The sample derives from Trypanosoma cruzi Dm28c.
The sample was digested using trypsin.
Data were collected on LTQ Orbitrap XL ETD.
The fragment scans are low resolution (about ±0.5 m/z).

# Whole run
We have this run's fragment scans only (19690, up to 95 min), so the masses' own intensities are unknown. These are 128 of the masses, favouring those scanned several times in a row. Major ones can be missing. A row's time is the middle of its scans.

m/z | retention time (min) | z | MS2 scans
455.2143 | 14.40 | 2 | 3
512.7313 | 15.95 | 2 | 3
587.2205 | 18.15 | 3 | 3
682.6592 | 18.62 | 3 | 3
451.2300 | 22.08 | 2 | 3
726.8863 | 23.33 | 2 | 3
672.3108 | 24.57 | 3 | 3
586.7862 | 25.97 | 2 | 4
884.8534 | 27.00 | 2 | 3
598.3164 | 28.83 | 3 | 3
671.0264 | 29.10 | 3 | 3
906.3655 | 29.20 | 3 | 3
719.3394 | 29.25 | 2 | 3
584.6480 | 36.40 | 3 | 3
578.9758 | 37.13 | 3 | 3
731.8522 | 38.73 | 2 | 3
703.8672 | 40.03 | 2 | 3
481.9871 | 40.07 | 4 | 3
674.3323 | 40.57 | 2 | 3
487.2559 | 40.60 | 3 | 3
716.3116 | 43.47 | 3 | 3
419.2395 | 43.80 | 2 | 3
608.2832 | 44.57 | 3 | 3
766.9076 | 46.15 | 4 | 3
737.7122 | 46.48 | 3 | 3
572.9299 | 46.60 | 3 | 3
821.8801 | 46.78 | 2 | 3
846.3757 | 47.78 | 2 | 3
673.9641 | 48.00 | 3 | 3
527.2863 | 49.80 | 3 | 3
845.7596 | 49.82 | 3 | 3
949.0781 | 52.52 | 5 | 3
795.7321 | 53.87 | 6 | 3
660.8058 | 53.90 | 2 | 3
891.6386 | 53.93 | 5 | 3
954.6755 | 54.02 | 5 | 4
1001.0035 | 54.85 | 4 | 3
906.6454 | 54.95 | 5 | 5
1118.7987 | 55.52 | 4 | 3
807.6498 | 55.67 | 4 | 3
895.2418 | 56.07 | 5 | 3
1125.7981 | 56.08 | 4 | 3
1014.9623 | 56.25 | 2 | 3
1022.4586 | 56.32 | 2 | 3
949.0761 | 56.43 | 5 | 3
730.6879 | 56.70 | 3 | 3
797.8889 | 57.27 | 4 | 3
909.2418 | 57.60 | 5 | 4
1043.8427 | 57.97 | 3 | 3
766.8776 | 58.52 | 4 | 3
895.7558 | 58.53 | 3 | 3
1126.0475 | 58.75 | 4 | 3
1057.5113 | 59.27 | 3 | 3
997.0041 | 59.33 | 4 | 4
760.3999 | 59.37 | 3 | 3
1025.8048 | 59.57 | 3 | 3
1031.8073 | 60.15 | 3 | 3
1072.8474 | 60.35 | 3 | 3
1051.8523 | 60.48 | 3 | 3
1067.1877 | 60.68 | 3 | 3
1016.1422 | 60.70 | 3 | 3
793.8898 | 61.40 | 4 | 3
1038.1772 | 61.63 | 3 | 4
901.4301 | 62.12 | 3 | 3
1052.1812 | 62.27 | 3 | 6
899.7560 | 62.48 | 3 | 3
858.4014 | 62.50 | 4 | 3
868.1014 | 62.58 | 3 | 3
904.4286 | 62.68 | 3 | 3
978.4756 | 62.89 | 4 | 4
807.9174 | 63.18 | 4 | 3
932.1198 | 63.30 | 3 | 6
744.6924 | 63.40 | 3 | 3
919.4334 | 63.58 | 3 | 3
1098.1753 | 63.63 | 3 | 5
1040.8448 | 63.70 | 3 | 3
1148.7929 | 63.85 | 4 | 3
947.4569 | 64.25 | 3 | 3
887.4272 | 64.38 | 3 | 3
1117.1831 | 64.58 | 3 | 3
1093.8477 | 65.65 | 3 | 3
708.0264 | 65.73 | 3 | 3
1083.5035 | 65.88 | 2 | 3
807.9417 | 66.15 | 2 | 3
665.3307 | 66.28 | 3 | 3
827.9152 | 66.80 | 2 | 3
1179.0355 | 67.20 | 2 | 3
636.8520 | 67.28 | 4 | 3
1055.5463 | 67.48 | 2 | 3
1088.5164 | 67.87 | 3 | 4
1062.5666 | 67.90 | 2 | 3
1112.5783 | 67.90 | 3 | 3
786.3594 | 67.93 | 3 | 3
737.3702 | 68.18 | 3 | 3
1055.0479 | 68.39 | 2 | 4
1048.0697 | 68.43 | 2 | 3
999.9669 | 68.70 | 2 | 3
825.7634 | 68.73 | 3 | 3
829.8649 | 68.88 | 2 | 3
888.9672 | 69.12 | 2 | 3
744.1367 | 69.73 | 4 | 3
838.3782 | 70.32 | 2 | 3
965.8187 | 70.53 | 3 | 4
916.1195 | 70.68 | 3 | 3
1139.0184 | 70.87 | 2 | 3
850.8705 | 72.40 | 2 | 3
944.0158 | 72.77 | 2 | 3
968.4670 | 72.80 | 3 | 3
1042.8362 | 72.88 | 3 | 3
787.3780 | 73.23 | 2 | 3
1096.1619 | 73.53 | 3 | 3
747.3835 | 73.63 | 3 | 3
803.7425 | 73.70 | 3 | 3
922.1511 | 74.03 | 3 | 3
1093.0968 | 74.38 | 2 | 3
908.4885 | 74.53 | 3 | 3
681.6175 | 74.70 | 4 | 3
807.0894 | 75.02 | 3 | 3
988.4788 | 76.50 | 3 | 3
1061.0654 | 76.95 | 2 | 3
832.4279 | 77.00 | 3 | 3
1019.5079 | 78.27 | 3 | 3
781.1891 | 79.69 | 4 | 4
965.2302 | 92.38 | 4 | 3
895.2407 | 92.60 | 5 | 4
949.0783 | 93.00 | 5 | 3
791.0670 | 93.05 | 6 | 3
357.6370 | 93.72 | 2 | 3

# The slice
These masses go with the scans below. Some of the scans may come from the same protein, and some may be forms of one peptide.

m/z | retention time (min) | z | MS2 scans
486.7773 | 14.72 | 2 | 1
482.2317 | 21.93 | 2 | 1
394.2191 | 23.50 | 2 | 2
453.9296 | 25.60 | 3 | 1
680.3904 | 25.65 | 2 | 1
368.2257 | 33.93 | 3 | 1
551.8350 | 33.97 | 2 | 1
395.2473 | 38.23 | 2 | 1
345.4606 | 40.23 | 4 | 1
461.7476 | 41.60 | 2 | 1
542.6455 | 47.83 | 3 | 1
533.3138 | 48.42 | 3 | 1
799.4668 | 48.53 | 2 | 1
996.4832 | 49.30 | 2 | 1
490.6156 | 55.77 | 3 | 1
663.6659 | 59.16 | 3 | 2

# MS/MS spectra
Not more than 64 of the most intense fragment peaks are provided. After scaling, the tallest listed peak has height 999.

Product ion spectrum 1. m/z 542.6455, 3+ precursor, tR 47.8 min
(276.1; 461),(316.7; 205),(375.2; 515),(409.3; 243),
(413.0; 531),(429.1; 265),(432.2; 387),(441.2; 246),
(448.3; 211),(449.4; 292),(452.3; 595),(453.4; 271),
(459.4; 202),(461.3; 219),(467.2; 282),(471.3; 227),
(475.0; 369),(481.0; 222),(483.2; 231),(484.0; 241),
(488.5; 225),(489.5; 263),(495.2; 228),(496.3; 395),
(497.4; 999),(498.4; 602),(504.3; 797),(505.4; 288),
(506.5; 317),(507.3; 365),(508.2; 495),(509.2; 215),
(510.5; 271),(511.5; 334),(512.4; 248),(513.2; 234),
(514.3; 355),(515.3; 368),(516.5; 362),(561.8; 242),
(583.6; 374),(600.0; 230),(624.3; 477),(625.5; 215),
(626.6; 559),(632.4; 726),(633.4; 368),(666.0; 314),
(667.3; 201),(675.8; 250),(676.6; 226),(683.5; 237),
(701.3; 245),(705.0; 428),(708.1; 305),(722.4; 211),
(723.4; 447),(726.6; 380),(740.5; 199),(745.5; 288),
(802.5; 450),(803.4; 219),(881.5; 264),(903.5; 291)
Proposed peptide: [Formyl]-KAPLSVVTGLQEVTR - 0.50 / KAPLS[Formyl]VVTGLQEVTR - 0.35
Source protein: 60S ribosomal protein L7a (TCDM_01690, V5DPU1)
Assigned peaks (best match):
- y_2, 276.1
- y_5++, 316.7
- y_3, 375.2
- b_8++, 413.0
- b_9++, 441.2
- y_8++, 452.3
- y_4, 504.3
- y_4 13C, 505.4
- b_5-H2O, 507.3
- b_11++, 561.8
- b_6, 624.3
- b_6 13C, 625.5
- b_12++, 626.6
- y_5, 632.4
- y_5 13C, 633.4
- b_13++, 675.8
- b_7, 723.4
- b_14++, 726.6
- y_6, 745.5
- y_7, 802.5
- y_7 13C, 803.4
- b_9, 881.5
- y_8, 903.5

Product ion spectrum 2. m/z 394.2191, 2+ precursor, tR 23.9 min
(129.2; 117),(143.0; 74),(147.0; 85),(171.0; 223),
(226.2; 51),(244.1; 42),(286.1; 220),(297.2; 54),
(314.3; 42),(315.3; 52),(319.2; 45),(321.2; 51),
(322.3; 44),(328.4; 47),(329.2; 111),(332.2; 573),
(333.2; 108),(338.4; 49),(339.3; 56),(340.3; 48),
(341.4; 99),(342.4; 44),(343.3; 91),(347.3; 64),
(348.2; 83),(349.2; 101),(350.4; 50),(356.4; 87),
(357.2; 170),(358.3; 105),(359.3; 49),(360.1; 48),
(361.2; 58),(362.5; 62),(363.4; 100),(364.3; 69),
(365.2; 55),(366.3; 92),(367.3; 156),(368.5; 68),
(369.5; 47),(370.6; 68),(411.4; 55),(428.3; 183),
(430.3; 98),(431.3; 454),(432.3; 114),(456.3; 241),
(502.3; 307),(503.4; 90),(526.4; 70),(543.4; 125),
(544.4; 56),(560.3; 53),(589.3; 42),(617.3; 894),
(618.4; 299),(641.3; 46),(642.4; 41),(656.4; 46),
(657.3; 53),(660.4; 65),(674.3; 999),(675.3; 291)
Proposed peptide: LGDAVGQK - 0.99
Source protein: 60S ribosomal protein L7a (TCDM_01690, V5DPU1)
Assigned peaks:
- y_1-H2O, 129.2
- b_2, 171.0
- b_3, 286.1
- y_3-H2O, 314.3
- y_3-NH3, 315.3
- y_3, 332.2
- b_4, 357.2
- a_5, 428.3
- y_4, 431.3
- y_4 13C, 432.3
- b_5, 456.3
- y_5, 502.3
- y_5 13C, 503.4
- y_6, 617.3
- y_6 13C, 618.4
- b_7, 641.3
- y_7-H2O, 656.4
- y_7-NH3, 657.3
- y_7, 674.3
- y_7 13C, 675.3

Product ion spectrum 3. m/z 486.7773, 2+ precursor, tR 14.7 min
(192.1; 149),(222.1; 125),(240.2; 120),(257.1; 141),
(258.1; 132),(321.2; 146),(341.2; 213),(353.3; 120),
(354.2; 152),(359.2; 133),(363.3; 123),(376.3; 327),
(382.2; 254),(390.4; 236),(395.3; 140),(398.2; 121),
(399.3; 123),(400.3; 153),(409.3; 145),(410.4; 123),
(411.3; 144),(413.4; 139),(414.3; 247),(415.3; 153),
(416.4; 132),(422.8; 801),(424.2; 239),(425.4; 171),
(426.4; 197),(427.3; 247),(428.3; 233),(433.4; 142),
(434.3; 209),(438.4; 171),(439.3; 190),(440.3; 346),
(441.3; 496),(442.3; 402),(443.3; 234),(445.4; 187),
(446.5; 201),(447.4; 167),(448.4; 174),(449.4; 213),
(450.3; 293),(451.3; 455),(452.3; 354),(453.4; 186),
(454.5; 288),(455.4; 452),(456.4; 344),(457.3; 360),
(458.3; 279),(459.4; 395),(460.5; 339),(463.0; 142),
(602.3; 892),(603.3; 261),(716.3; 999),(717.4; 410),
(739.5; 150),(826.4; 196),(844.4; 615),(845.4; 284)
Proposed peptide: KKNPEAASK - 0.90
Source protein: 60S ribosomal protein L7a (TCDM_01690, V5DPU1)
Assigned peaks:
- b_2-NH3, 240.2
- b_2, 257.1
- b_3-H2O, 353.3
- b_3-NH3, 354.2
- y_4, 376.3
- y_8++, 422.8
- b_4-H2O, 450.3
- y_6, 602.3
- y_6 13C, 603.3
- y_7, 716.3
- y_7 13C, 717.4
- b_7, 739.5
- b_8, 826.4
- y_8, 844.4
- y_8 13C, 845.4

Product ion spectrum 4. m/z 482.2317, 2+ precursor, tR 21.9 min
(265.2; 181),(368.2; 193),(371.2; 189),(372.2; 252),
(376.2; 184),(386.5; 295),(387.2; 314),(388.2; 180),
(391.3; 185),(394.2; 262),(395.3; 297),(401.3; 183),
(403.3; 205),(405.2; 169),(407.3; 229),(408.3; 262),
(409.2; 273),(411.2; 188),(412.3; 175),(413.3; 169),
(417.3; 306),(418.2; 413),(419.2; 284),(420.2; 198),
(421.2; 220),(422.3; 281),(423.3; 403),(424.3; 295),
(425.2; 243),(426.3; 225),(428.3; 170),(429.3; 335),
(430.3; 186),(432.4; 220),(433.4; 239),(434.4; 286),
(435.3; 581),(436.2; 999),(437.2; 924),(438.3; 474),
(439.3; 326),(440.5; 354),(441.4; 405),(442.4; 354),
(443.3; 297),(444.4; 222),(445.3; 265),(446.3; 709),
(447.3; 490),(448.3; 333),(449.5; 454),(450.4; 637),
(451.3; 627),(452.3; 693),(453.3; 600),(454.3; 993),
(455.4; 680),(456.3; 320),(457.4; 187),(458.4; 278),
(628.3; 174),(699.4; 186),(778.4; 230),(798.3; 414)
Proposed peptide: NAGKDAAAVM[Oxidation] - 0.90
Source protein: 60S ribosomal protein L7a (TCDM_01690, V5DPU1)
Assigned peaks:
- y_2, 265.2
- b_4, 371.2
- y_4, 407.3
- b_7, 628.3
- b_8, 699.4
- y_8, 778.4
- b_9, 798.3

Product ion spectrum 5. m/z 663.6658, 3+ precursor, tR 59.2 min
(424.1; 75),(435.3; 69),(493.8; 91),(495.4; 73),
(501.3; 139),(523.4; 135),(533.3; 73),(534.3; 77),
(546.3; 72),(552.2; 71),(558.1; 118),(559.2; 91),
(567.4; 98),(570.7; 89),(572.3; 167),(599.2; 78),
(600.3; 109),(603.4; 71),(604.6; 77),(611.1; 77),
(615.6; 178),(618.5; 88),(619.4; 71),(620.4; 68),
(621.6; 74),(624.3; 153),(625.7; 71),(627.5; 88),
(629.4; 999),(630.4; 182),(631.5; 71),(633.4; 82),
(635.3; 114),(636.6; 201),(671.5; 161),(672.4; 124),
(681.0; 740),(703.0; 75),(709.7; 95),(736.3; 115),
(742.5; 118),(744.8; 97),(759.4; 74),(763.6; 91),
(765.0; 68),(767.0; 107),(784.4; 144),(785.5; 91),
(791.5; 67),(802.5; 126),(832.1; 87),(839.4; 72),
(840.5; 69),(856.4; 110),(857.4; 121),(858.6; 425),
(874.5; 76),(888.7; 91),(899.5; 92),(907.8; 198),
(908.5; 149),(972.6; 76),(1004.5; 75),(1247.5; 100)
Proposed peptide: HIEFENSFENLGANLVR - 0.99
Source protein: Chaperonin HSP60, mitochondrial (C3747_55g14, A0A2V2WVI2)
Assigned peaks:
- y_4, 501.3
- b_9++, 567.4
- y_5, 572.3
- b_10++, 624.3
- y_6, 629.4
- y_6 13C, 630.4
- b_11++, 681.0
- y_7, 742.5
- b_13++, 744.8
- y_8, 856.4
- b_7, 857.4
- b_15++, 858.6
- b_16++, 907.8
- b_8, 1004.5
- b_10, 1247.5

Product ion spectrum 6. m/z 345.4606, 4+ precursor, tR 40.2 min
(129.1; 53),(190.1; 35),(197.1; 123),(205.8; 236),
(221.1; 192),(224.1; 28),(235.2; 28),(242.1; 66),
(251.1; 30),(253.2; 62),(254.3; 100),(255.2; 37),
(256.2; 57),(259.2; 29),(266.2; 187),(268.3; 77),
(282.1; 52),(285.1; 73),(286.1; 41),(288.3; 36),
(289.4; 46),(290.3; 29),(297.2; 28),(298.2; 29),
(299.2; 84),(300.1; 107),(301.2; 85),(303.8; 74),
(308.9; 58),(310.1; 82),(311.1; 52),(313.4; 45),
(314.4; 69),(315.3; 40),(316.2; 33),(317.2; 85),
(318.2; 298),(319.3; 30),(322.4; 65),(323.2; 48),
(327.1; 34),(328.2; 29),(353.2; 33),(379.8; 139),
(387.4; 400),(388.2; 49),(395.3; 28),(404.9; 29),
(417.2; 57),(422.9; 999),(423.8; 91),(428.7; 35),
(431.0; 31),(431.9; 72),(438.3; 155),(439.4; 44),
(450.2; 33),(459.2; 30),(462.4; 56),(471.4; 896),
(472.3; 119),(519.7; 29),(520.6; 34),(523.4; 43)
Proposed peptide: LKVPPALHQFTK - 0.99
Source protein: 60S ribosomal protein L7a (TCDM_01690, V5DPU1)
Assigned peaks:
- b_2, 242.1
- y_6++, 387.4
- y_3, 395.3
- y_7++ or y_11+++, 422.9
- b_4, 438.3
- b_4 13C, 439.4
- y_8++, 471.4
- y_4, 523.4

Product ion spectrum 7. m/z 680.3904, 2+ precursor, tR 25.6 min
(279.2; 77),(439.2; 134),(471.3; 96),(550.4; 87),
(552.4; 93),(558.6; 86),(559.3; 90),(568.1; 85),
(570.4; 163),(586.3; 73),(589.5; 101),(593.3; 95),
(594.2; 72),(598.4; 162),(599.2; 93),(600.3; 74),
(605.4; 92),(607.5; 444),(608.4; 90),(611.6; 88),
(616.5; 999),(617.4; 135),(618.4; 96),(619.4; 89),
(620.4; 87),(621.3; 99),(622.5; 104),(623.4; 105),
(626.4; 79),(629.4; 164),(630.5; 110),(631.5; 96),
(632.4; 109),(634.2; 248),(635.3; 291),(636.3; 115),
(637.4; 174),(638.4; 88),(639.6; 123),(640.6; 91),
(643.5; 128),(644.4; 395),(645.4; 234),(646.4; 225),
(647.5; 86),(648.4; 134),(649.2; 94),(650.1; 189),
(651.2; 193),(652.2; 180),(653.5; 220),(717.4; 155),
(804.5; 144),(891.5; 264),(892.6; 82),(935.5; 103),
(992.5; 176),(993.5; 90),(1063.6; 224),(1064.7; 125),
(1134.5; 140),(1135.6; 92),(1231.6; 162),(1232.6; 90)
Proposed peptide: KPAATSSFVARPK - 0.99
Source protein: 60S ribosomal protein L7a (TCDM_01690, V5DPU1)
Assigned peaks:
- b_3-H2O, 279.2
- y_4, 471.3
- y_5-H2O, 552.4
- y_5, 570.4
- b_12++ or y_12-H2O++, 607.5
- y_12++, 616.5
- b_7-NH3, 626.4
- y_6, 717.4
- y_7, 804.5
- y_8, 891.5
- y_8 13C, 892.6
- y_9, 992.5
- y_9 13C, 993.5
- y_10, 1063.6
- y_10 13C, 1064.7
- y_11, 1134.5
- y_11 13C, 1135.6
- y_12, 1231.6
- y_12 13C, 1232.6

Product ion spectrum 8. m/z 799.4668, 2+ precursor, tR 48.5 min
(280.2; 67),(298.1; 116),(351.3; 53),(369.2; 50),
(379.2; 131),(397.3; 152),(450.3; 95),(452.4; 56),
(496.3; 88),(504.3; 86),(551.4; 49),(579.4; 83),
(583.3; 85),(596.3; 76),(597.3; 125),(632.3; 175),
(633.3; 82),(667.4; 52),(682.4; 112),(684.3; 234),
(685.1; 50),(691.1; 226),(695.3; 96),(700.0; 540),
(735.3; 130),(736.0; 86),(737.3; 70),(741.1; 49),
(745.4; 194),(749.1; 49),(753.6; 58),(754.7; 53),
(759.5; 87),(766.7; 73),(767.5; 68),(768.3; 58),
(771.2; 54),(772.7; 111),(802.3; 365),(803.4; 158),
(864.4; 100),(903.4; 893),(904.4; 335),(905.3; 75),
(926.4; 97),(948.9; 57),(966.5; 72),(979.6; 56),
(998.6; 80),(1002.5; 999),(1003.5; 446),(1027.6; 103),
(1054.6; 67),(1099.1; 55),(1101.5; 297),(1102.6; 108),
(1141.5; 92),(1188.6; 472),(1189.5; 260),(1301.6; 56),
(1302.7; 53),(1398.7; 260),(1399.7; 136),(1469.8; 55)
Proposed peptide: KAPLSVVTGLQEVTR - 0.99
Source protein: 60S ribosomal protein L7a (TCDM_01690, V5DPU1)
Assigned peaks:
- b_3-NH3, 280.2
- y_8++, 452.4
- y_4, 504.3
- y_10++, 551.4
- b_6-NH3, 579.4
- b_6, 596.3
- y_5, 632.3
- y_5 13C, 633.3
- a_7, 667.4
- y_13-H2O++, 691.1
- b_7, 695.3
- y_13++, 700.0
- y_14++, 735.3
- y_6, 745.4
- y_7, 802.3
- y_7 13C, 803.4
- y_8, 903.4
- y_8 13C, 904.4
- b_10, 966.5
- y_9, 1002.5
- y_9 13C, 1003.5
- y_10, 1101.5
- y_10 13C, 1102.6
- y_11, 1188.6
- y_11 13C, 1189.5
- y_12, 1301.6
- y_12 13C, 1302.7
- y_13, 1398.7
- y_13 13C, 1399.7
- y_14, 1469.8

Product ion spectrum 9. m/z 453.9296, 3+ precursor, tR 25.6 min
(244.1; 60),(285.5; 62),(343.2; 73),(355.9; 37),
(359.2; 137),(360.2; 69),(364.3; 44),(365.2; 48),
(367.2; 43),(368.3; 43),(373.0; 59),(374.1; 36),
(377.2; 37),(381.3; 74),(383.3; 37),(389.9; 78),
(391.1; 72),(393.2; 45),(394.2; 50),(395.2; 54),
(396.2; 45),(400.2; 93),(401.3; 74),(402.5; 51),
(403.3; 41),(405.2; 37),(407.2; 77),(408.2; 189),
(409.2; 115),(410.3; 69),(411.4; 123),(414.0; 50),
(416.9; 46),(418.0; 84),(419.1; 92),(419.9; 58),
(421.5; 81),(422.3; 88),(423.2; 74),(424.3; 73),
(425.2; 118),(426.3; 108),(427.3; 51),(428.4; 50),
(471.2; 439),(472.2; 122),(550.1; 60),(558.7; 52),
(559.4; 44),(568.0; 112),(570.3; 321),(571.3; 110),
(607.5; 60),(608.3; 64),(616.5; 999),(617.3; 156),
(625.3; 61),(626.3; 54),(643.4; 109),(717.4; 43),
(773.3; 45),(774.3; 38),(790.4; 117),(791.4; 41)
The same neutral mass as scan 7, at another charge and at about the same time. Shared peaks include that scan's y_4, y_5, y_6 and y_12++.
Proposed peptide: KPAATSSFVARPK - 0.99
Source protein: 60S ribosomal protein L7a (TCDM_01690, V5DPU1)
Assigned peaks:
- y_2, 244.1
- y_6++, 359.2
- y_3, 400.2
- y_12+++, 411.4
- y_4, 471.2
- y_4 13C, 472.2
- y_11++, 568.0
- y_5, 570.3
- y_5 13C, 571.3
- y_12++, 616.5
- b_7, 643.4
- y_6, 717.4
- b_8, 790.4
- b_8 13C, 791.4

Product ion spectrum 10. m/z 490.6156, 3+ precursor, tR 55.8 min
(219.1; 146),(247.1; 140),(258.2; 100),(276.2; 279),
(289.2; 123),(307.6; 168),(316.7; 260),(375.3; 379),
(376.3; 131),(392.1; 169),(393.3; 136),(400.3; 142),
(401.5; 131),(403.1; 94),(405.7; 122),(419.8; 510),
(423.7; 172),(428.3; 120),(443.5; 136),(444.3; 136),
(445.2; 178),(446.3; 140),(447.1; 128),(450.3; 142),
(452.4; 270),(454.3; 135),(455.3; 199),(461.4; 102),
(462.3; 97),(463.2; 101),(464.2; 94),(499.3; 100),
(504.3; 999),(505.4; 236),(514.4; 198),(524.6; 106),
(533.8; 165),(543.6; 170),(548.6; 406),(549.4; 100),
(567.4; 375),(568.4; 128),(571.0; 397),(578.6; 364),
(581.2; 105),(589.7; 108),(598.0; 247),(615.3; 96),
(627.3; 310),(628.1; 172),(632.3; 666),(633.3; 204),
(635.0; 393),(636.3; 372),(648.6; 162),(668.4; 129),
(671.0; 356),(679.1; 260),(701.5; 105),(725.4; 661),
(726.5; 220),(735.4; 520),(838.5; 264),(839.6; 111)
Compared with scan 8, this peptide measures about 128.09 Da lighter. The peaks in common include scan 8's y_4, y_5 and y_8++. Shifted by that mass: that scan's b_7 to 567.4 (b_6 here), b_10 to 838.5 (b_9 here).
Proposed peptide: APLSVVTGLQEVTR - 0.99
Source protein: 60S ribosomal protein L7a (TCDM_01690, V5DPU1)
Assigned peaks:
- y_2-H2O, 258.2
- y_2, 276.2
- y_3, 375.3
- y_3 13C, 376.3
- b_9++, 419.8
- y_8++, 452.4
- y_4, 504.3
- y_4 13C, 505.4
- b_11++, 548.6
- b_6, 567.4
- b_6 13C, 568.4
- b_12++, 598.0
- y_5-NH3, 615.3
- y_5, 632.3
- y_5 13C, 633.3
- b_13++, 648.6
- b_7, 668.4
- b_8, 725.4
- b_8 13C, 726.5
- b_9, 838.5
- b_9 13C, 839.6

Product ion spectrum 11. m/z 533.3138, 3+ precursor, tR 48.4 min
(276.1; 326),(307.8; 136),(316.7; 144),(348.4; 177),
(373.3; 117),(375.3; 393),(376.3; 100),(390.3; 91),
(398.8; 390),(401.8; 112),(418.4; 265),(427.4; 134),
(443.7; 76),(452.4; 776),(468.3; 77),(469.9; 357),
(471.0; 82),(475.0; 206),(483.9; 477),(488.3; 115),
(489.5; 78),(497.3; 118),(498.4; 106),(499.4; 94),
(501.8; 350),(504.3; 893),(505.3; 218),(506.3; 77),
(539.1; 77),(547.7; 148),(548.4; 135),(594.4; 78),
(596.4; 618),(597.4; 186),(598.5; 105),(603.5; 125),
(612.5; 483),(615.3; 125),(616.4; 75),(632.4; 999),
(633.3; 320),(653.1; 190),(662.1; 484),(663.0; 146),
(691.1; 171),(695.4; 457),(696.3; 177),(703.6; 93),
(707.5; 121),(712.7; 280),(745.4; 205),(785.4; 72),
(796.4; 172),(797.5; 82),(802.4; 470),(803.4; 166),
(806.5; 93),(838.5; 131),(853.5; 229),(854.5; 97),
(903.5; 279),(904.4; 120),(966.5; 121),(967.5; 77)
Same neutral mass as scan 8, in a different charge state and at about the same time. The peaks in common include scan 8's b_7, b_10, y_4, y_5, y_6, y_7, y_8 and y_8++.
Proposed peptide: KAPLSVVTGLQEVTR - 0.99
Source protein: 60S ribosomal protein L7a (TCDM_01690, V5DPU1)
Assigned peaks:
- y_2, 276.1
- y_5++, 316.7
- b_7++, 348.4
- y_6++, 373.3
- y_3, 375.3
- y_3 13C, 376.3
- b_8++, 398.8
- y_7++, 401.8
- b_9-H2O++, 418.4
- b_9++, 427.4
- y_8++, 452.4
- b_10-H2O++, 475.0
- b_10++, 483.9
- b_5, 497.3
- y_9++, 501.8
- y_4, 504.3
- y_4 13C, 505.3
- b_6, 596.4
- b_6 13C, 597.4
- b_12-H2O++, 603.5
- b_12++, 612.5
- y_5-NH3, 615.3
- y_5, 632.4
- y_5 13C, 633.3
- b_13-H2O++, 653.1
- b_13++, 662.1
- b_7, 695.4
- b_7 13C, 696.3
- b_14++, 712.7
- y_6, 745.4
- y_7-NH3, 785.4
- b_8, 796.4
- b_8 13C, 797.5
- y_7, 802.4
- y_7 13C, 803.4
- b_9, 853.5
- b_9 13C, 854.5
- y_8, 903.5
- y_8 13C, 904.4
- b_10, 966.5
- b_10 13C, 967.5

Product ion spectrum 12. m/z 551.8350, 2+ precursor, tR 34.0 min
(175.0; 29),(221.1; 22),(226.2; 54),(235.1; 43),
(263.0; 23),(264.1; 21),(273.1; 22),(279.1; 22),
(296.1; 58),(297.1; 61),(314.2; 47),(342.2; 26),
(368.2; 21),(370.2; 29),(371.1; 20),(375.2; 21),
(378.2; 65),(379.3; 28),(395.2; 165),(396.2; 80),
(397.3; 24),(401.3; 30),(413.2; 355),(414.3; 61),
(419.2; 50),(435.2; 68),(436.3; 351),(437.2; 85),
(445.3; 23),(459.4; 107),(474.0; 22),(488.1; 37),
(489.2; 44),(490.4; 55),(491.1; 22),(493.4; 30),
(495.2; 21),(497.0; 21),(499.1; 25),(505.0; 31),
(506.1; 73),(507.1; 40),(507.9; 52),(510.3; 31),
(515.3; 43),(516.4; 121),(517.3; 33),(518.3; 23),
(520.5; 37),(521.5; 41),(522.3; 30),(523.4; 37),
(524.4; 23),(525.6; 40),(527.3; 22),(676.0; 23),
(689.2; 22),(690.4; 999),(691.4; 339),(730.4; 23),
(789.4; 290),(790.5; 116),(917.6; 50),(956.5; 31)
Proposed peptide: ANKVPYAIVK - 0.99
Source protein: 60S ribosomal protein L7a (TCDM_01690, V5DPU1)
Assigned peaks:
- b_3-H2O, 296.1
- b_3, 314.2
- y_3-NH3, 342.2
- b_4-H2O, 395.2
- b_4, 413.2
- b_4 13C, 414.3
- y_8++, 459.4
- b_5, 510.3
- y_9++, 516.4
- y_6, 690.4
- y_6 13C, 691.4
- y_7, 789.4
- y_7 13C, 790.5
- y_8, 917.6
- b_9, 956.5

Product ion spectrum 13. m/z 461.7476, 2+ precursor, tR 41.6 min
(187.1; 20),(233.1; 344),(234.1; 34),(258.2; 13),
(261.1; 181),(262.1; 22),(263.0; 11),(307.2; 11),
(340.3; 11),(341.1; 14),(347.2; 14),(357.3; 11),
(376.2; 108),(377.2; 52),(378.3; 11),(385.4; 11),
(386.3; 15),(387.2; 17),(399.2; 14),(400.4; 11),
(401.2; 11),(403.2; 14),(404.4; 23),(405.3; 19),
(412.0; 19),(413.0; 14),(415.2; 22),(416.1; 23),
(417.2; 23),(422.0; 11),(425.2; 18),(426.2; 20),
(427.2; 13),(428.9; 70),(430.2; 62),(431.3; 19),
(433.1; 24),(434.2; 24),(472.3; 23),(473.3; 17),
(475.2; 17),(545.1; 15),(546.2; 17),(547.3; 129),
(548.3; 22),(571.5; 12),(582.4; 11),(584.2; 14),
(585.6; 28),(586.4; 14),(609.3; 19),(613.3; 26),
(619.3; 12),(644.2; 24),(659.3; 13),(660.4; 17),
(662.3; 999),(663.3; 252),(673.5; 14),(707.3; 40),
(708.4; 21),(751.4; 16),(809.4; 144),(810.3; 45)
Proposed peptide: LFDVATEK - 0.98
Source protein: 60S ribosomal protein L7a (TCDM_01690, V5DPU1)
Assigned peaks:
- a_2, 233.1
- b_2, 261.1
- b_3, 376.2
- y_3, 377.2
- y_3 13C, 378.3
- y_5, 547.3
- y_5 13C, 548.3
- y_6-H2O, 644.2
- y_6, 662.3
- y_6 13C, 663.3
- y_7, 809.4
- y_7 13C, 810.3

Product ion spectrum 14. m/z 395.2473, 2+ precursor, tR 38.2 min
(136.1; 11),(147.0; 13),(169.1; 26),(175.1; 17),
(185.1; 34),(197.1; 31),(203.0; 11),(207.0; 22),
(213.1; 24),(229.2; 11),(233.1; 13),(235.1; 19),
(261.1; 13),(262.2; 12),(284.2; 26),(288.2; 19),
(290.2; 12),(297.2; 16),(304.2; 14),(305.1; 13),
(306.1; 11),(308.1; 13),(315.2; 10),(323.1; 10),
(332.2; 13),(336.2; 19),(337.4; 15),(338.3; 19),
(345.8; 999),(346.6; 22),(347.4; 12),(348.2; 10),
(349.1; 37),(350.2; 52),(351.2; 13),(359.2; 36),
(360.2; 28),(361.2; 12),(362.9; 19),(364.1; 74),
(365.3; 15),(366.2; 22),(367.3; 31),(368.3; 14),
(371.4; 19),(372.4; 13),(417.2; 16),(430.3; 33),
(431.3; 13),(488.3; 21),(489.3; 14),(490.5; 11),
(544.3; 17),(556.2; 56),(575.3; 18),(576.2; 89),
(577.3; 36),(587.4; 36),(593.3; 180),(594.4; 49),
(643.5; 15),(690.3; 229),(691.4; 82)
Proposed peptide: VPYAIVK - 0.98
Source protein: 60S ribosomal protein L7a (TCDM_01690, V5DPU1)
Assigned peaks:
- a_2, 169.1
- b_2, 197.1
- y_6++, 345.8
- y_3, 359.2
- b_3, 360.2
- y_4, 430.3
- y_5-NH3, 576.2
- y_5-NH3 13C, 577.3
- y_5, 593.3
- y_5 13C, 594.4
- y_6, 690.3
- y_6 13C, 691.4

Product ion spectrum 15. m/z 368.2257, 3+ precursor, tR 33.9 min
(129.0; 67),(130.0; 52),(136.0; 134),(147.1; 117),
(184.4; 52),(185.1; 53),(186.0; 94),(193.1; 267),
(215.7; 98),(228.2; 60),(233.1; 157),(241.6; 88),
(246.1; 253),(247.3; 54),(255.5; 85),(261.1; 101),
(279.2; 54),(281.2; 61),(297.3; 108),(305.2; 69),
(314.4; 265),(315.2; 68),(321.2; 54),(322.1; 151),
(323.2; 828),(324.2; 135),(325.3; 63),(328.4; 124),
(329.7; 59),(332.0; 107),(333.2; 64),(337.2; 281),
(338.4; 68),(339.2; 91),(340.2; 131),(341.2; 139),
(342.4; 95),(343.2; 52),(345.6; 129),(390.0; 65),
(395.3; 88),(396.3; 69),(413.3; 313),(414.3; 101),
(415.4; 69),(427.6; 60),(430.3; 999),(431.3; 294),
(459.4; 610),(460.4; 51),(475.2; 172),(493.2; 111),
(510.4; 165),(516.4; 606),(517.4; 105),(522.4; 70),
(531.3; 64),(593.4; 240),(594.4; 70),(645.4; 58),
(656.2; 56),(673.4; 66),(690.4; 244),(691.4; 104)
The same neutral mass as scan 12, in a different charge state and at about the same time. Recurring here: scan 12's b_4, b_5, y_6, y_8++ and y_9++.
Proposed peptide: ANKVPYAIVK - 0.99
Source protein: 60S ribosomal protein L7a (TCDM_01690, V5DPU1)
Assigned peaks:
- imm(Y), 136.0
- y_1, 147.1
- b_2, 186.0
- y_4++, 215.7
- y_2-H2O, 228.2
- y_2, 246.1
- y_5++ or b_3-NH3, 297.3
- b_6-H2O++, 328.4
- y_3-H2O, 341.2
- y_7++ or b_4-H2O, 395.3
- b_4, 413.3
- b_4 13C, 414.3
- y_4, 430.3
- y_4 13C, 431.3
- y_8++, 459.4
- b_5, 510.4
- y_9++, 516.4
- y_5, 593.4
- y_5 13C, 594.4
- b_6, 673.4
- y_6, 690.4
- y_6 13C, 691.4

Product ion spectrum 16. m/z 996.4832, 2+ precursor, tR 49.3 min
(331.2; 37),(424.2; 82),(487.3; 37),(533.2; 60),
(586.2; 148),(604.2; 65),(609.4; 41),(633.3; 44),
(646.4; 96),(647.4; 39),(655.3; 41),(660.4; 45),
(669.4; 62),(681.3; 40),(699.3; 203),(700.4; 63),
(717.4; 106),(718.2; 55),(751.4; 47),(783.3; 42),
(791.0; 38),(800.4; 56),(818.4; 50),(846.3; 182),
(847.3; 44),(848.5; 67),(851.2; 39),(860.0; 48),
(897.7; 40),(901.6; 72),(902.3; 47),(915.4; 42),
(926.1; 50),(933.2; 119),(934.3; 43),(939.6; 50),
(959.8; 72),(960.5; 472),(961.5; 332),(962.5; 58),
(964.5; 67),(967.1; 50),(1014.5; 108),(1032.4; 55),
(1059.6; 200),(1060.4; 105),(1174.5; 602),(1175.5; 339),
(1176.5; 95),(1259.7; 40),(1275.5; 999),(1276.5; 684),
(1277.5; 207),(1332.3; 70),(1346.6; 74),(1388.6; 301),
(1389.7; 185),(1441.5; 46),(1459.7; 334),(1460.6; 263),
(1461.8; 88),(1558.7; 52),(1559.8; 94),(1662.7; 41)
Proposed peptide: TATC[Carbamidomethyl]VAITDVNAEDEAALK - 0.99
Source protein: 60S ribosomal protein L7a (TCDM_01690, V5DPU1)
Assigned peaks:
- y_3, 331.2
- b_5, 533.2
- b_6-H2O, 586.2
- b_6, 604.2
- y_6, 646.4
- y_6 13C, 647.4
- b_7-H2O, 699.3
- b_7-H2O 13C, 700.4
- b_7, 717.4
- b_7 13C, 718.2
- b_8-H2O, 800.4
- b_8, 818.4
- y_8, 846.3
- y_8 13C, 847.3
- y_16++, 860.0
- b_9-H2O, 915.4
- b_9, 933.2
- b_9 13C, 934.3
- y_9, 960.5
- y_9 13C, 961.5
- b_10-H2O, 1014.5
- b_10, 1032.4
- y_10, 1059.6
- y_10 13C, 1060.4
- y_11, 1174.5
- y_11 13C, 1175.5
- y_12, 1275.5
- y_12 13C, 1276.5
- b_13, 1346.6
- y_13, 1388.6
- y_13 13C, 1389.7
- y_14, 1459.7
- y_14 13C, 1460.6
- y_15, 1558.7

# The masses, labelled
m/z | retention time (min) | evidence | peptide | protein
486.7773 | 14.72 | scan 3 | KKNPEAASK | 60S ribosomal protein L7a (V5DPU1)
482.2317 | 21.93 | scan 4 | NAGKDAAAVM[Oxidation] | 60S ribosomal protein L7a (V5DPU1)
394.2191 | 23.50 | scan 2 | LGDAVGQK | 60S ribosomal protein L7a (V5DPU1)
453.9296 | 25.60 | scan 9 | KPAATSSFVARPK | 60S ribosomal protein L7a (V5DPU1)
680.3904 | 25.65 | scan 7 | KPAATSSFVARPK | 60S ribosomal protein L7a (V5DPU1)
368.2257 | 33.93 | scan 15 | ANKVPYAIVK | 60S ribosomal protein L7a (V5DPU1)
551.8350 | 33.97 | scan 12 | ANKVPYAIVK | 60S ribosomal protein L7a (V5DPU1)
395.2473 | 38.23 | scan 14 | VPYAIVK | 60S ribosomal protein L7a (V5DPU1)
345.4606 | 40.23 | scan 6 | LKVPPALHQFTK | 60S ribosomal protein L7a (V5DPU1)
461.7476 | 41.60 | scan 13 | LFDVATEK | 60S ribosomal protein L7a (V5DPU1)
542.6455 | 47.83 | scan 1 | [Formyl]-KAPLSVVTGLQEVTR (site uncertain) | 60S ribosomal protein L7a (V5DPU1)
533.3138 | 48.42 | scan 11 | KAPLSVVTGLQEVTR | 60S ribosomal protein L7a (V5DPU1)
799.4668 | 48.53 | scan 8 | KAPLSVVTGLQEVTR | 60S ribosomal protein L7a (V5DPU1)
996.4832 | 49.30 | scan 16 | TATC[Carbamidomethyl]VAITDVNAEDEAALK | 60S ribosomal protein L7a (V5DPU1)
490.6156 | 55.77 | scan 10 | APLSVVTGLQEVTR | 60S ribosomal protein L7a (V5DPU1)
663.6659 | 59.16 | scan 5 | HIEFENSFENLGANLVR | Chaperonin HSP60, mitochondrial (A0A2V2WVI2)

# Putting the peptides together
- Scans 1, 2, 3, 4, 6, 7, 8, 9, 10, 11, 12, 13, 14, 15 and 16: 11 peptides of 60S ribosomal protein L7a (TCDM_01690, V5DPU1). These scans cover residues 66-78, 115-126, 155-186, 217-226, 231-257 and 298-307 of its 307 residues.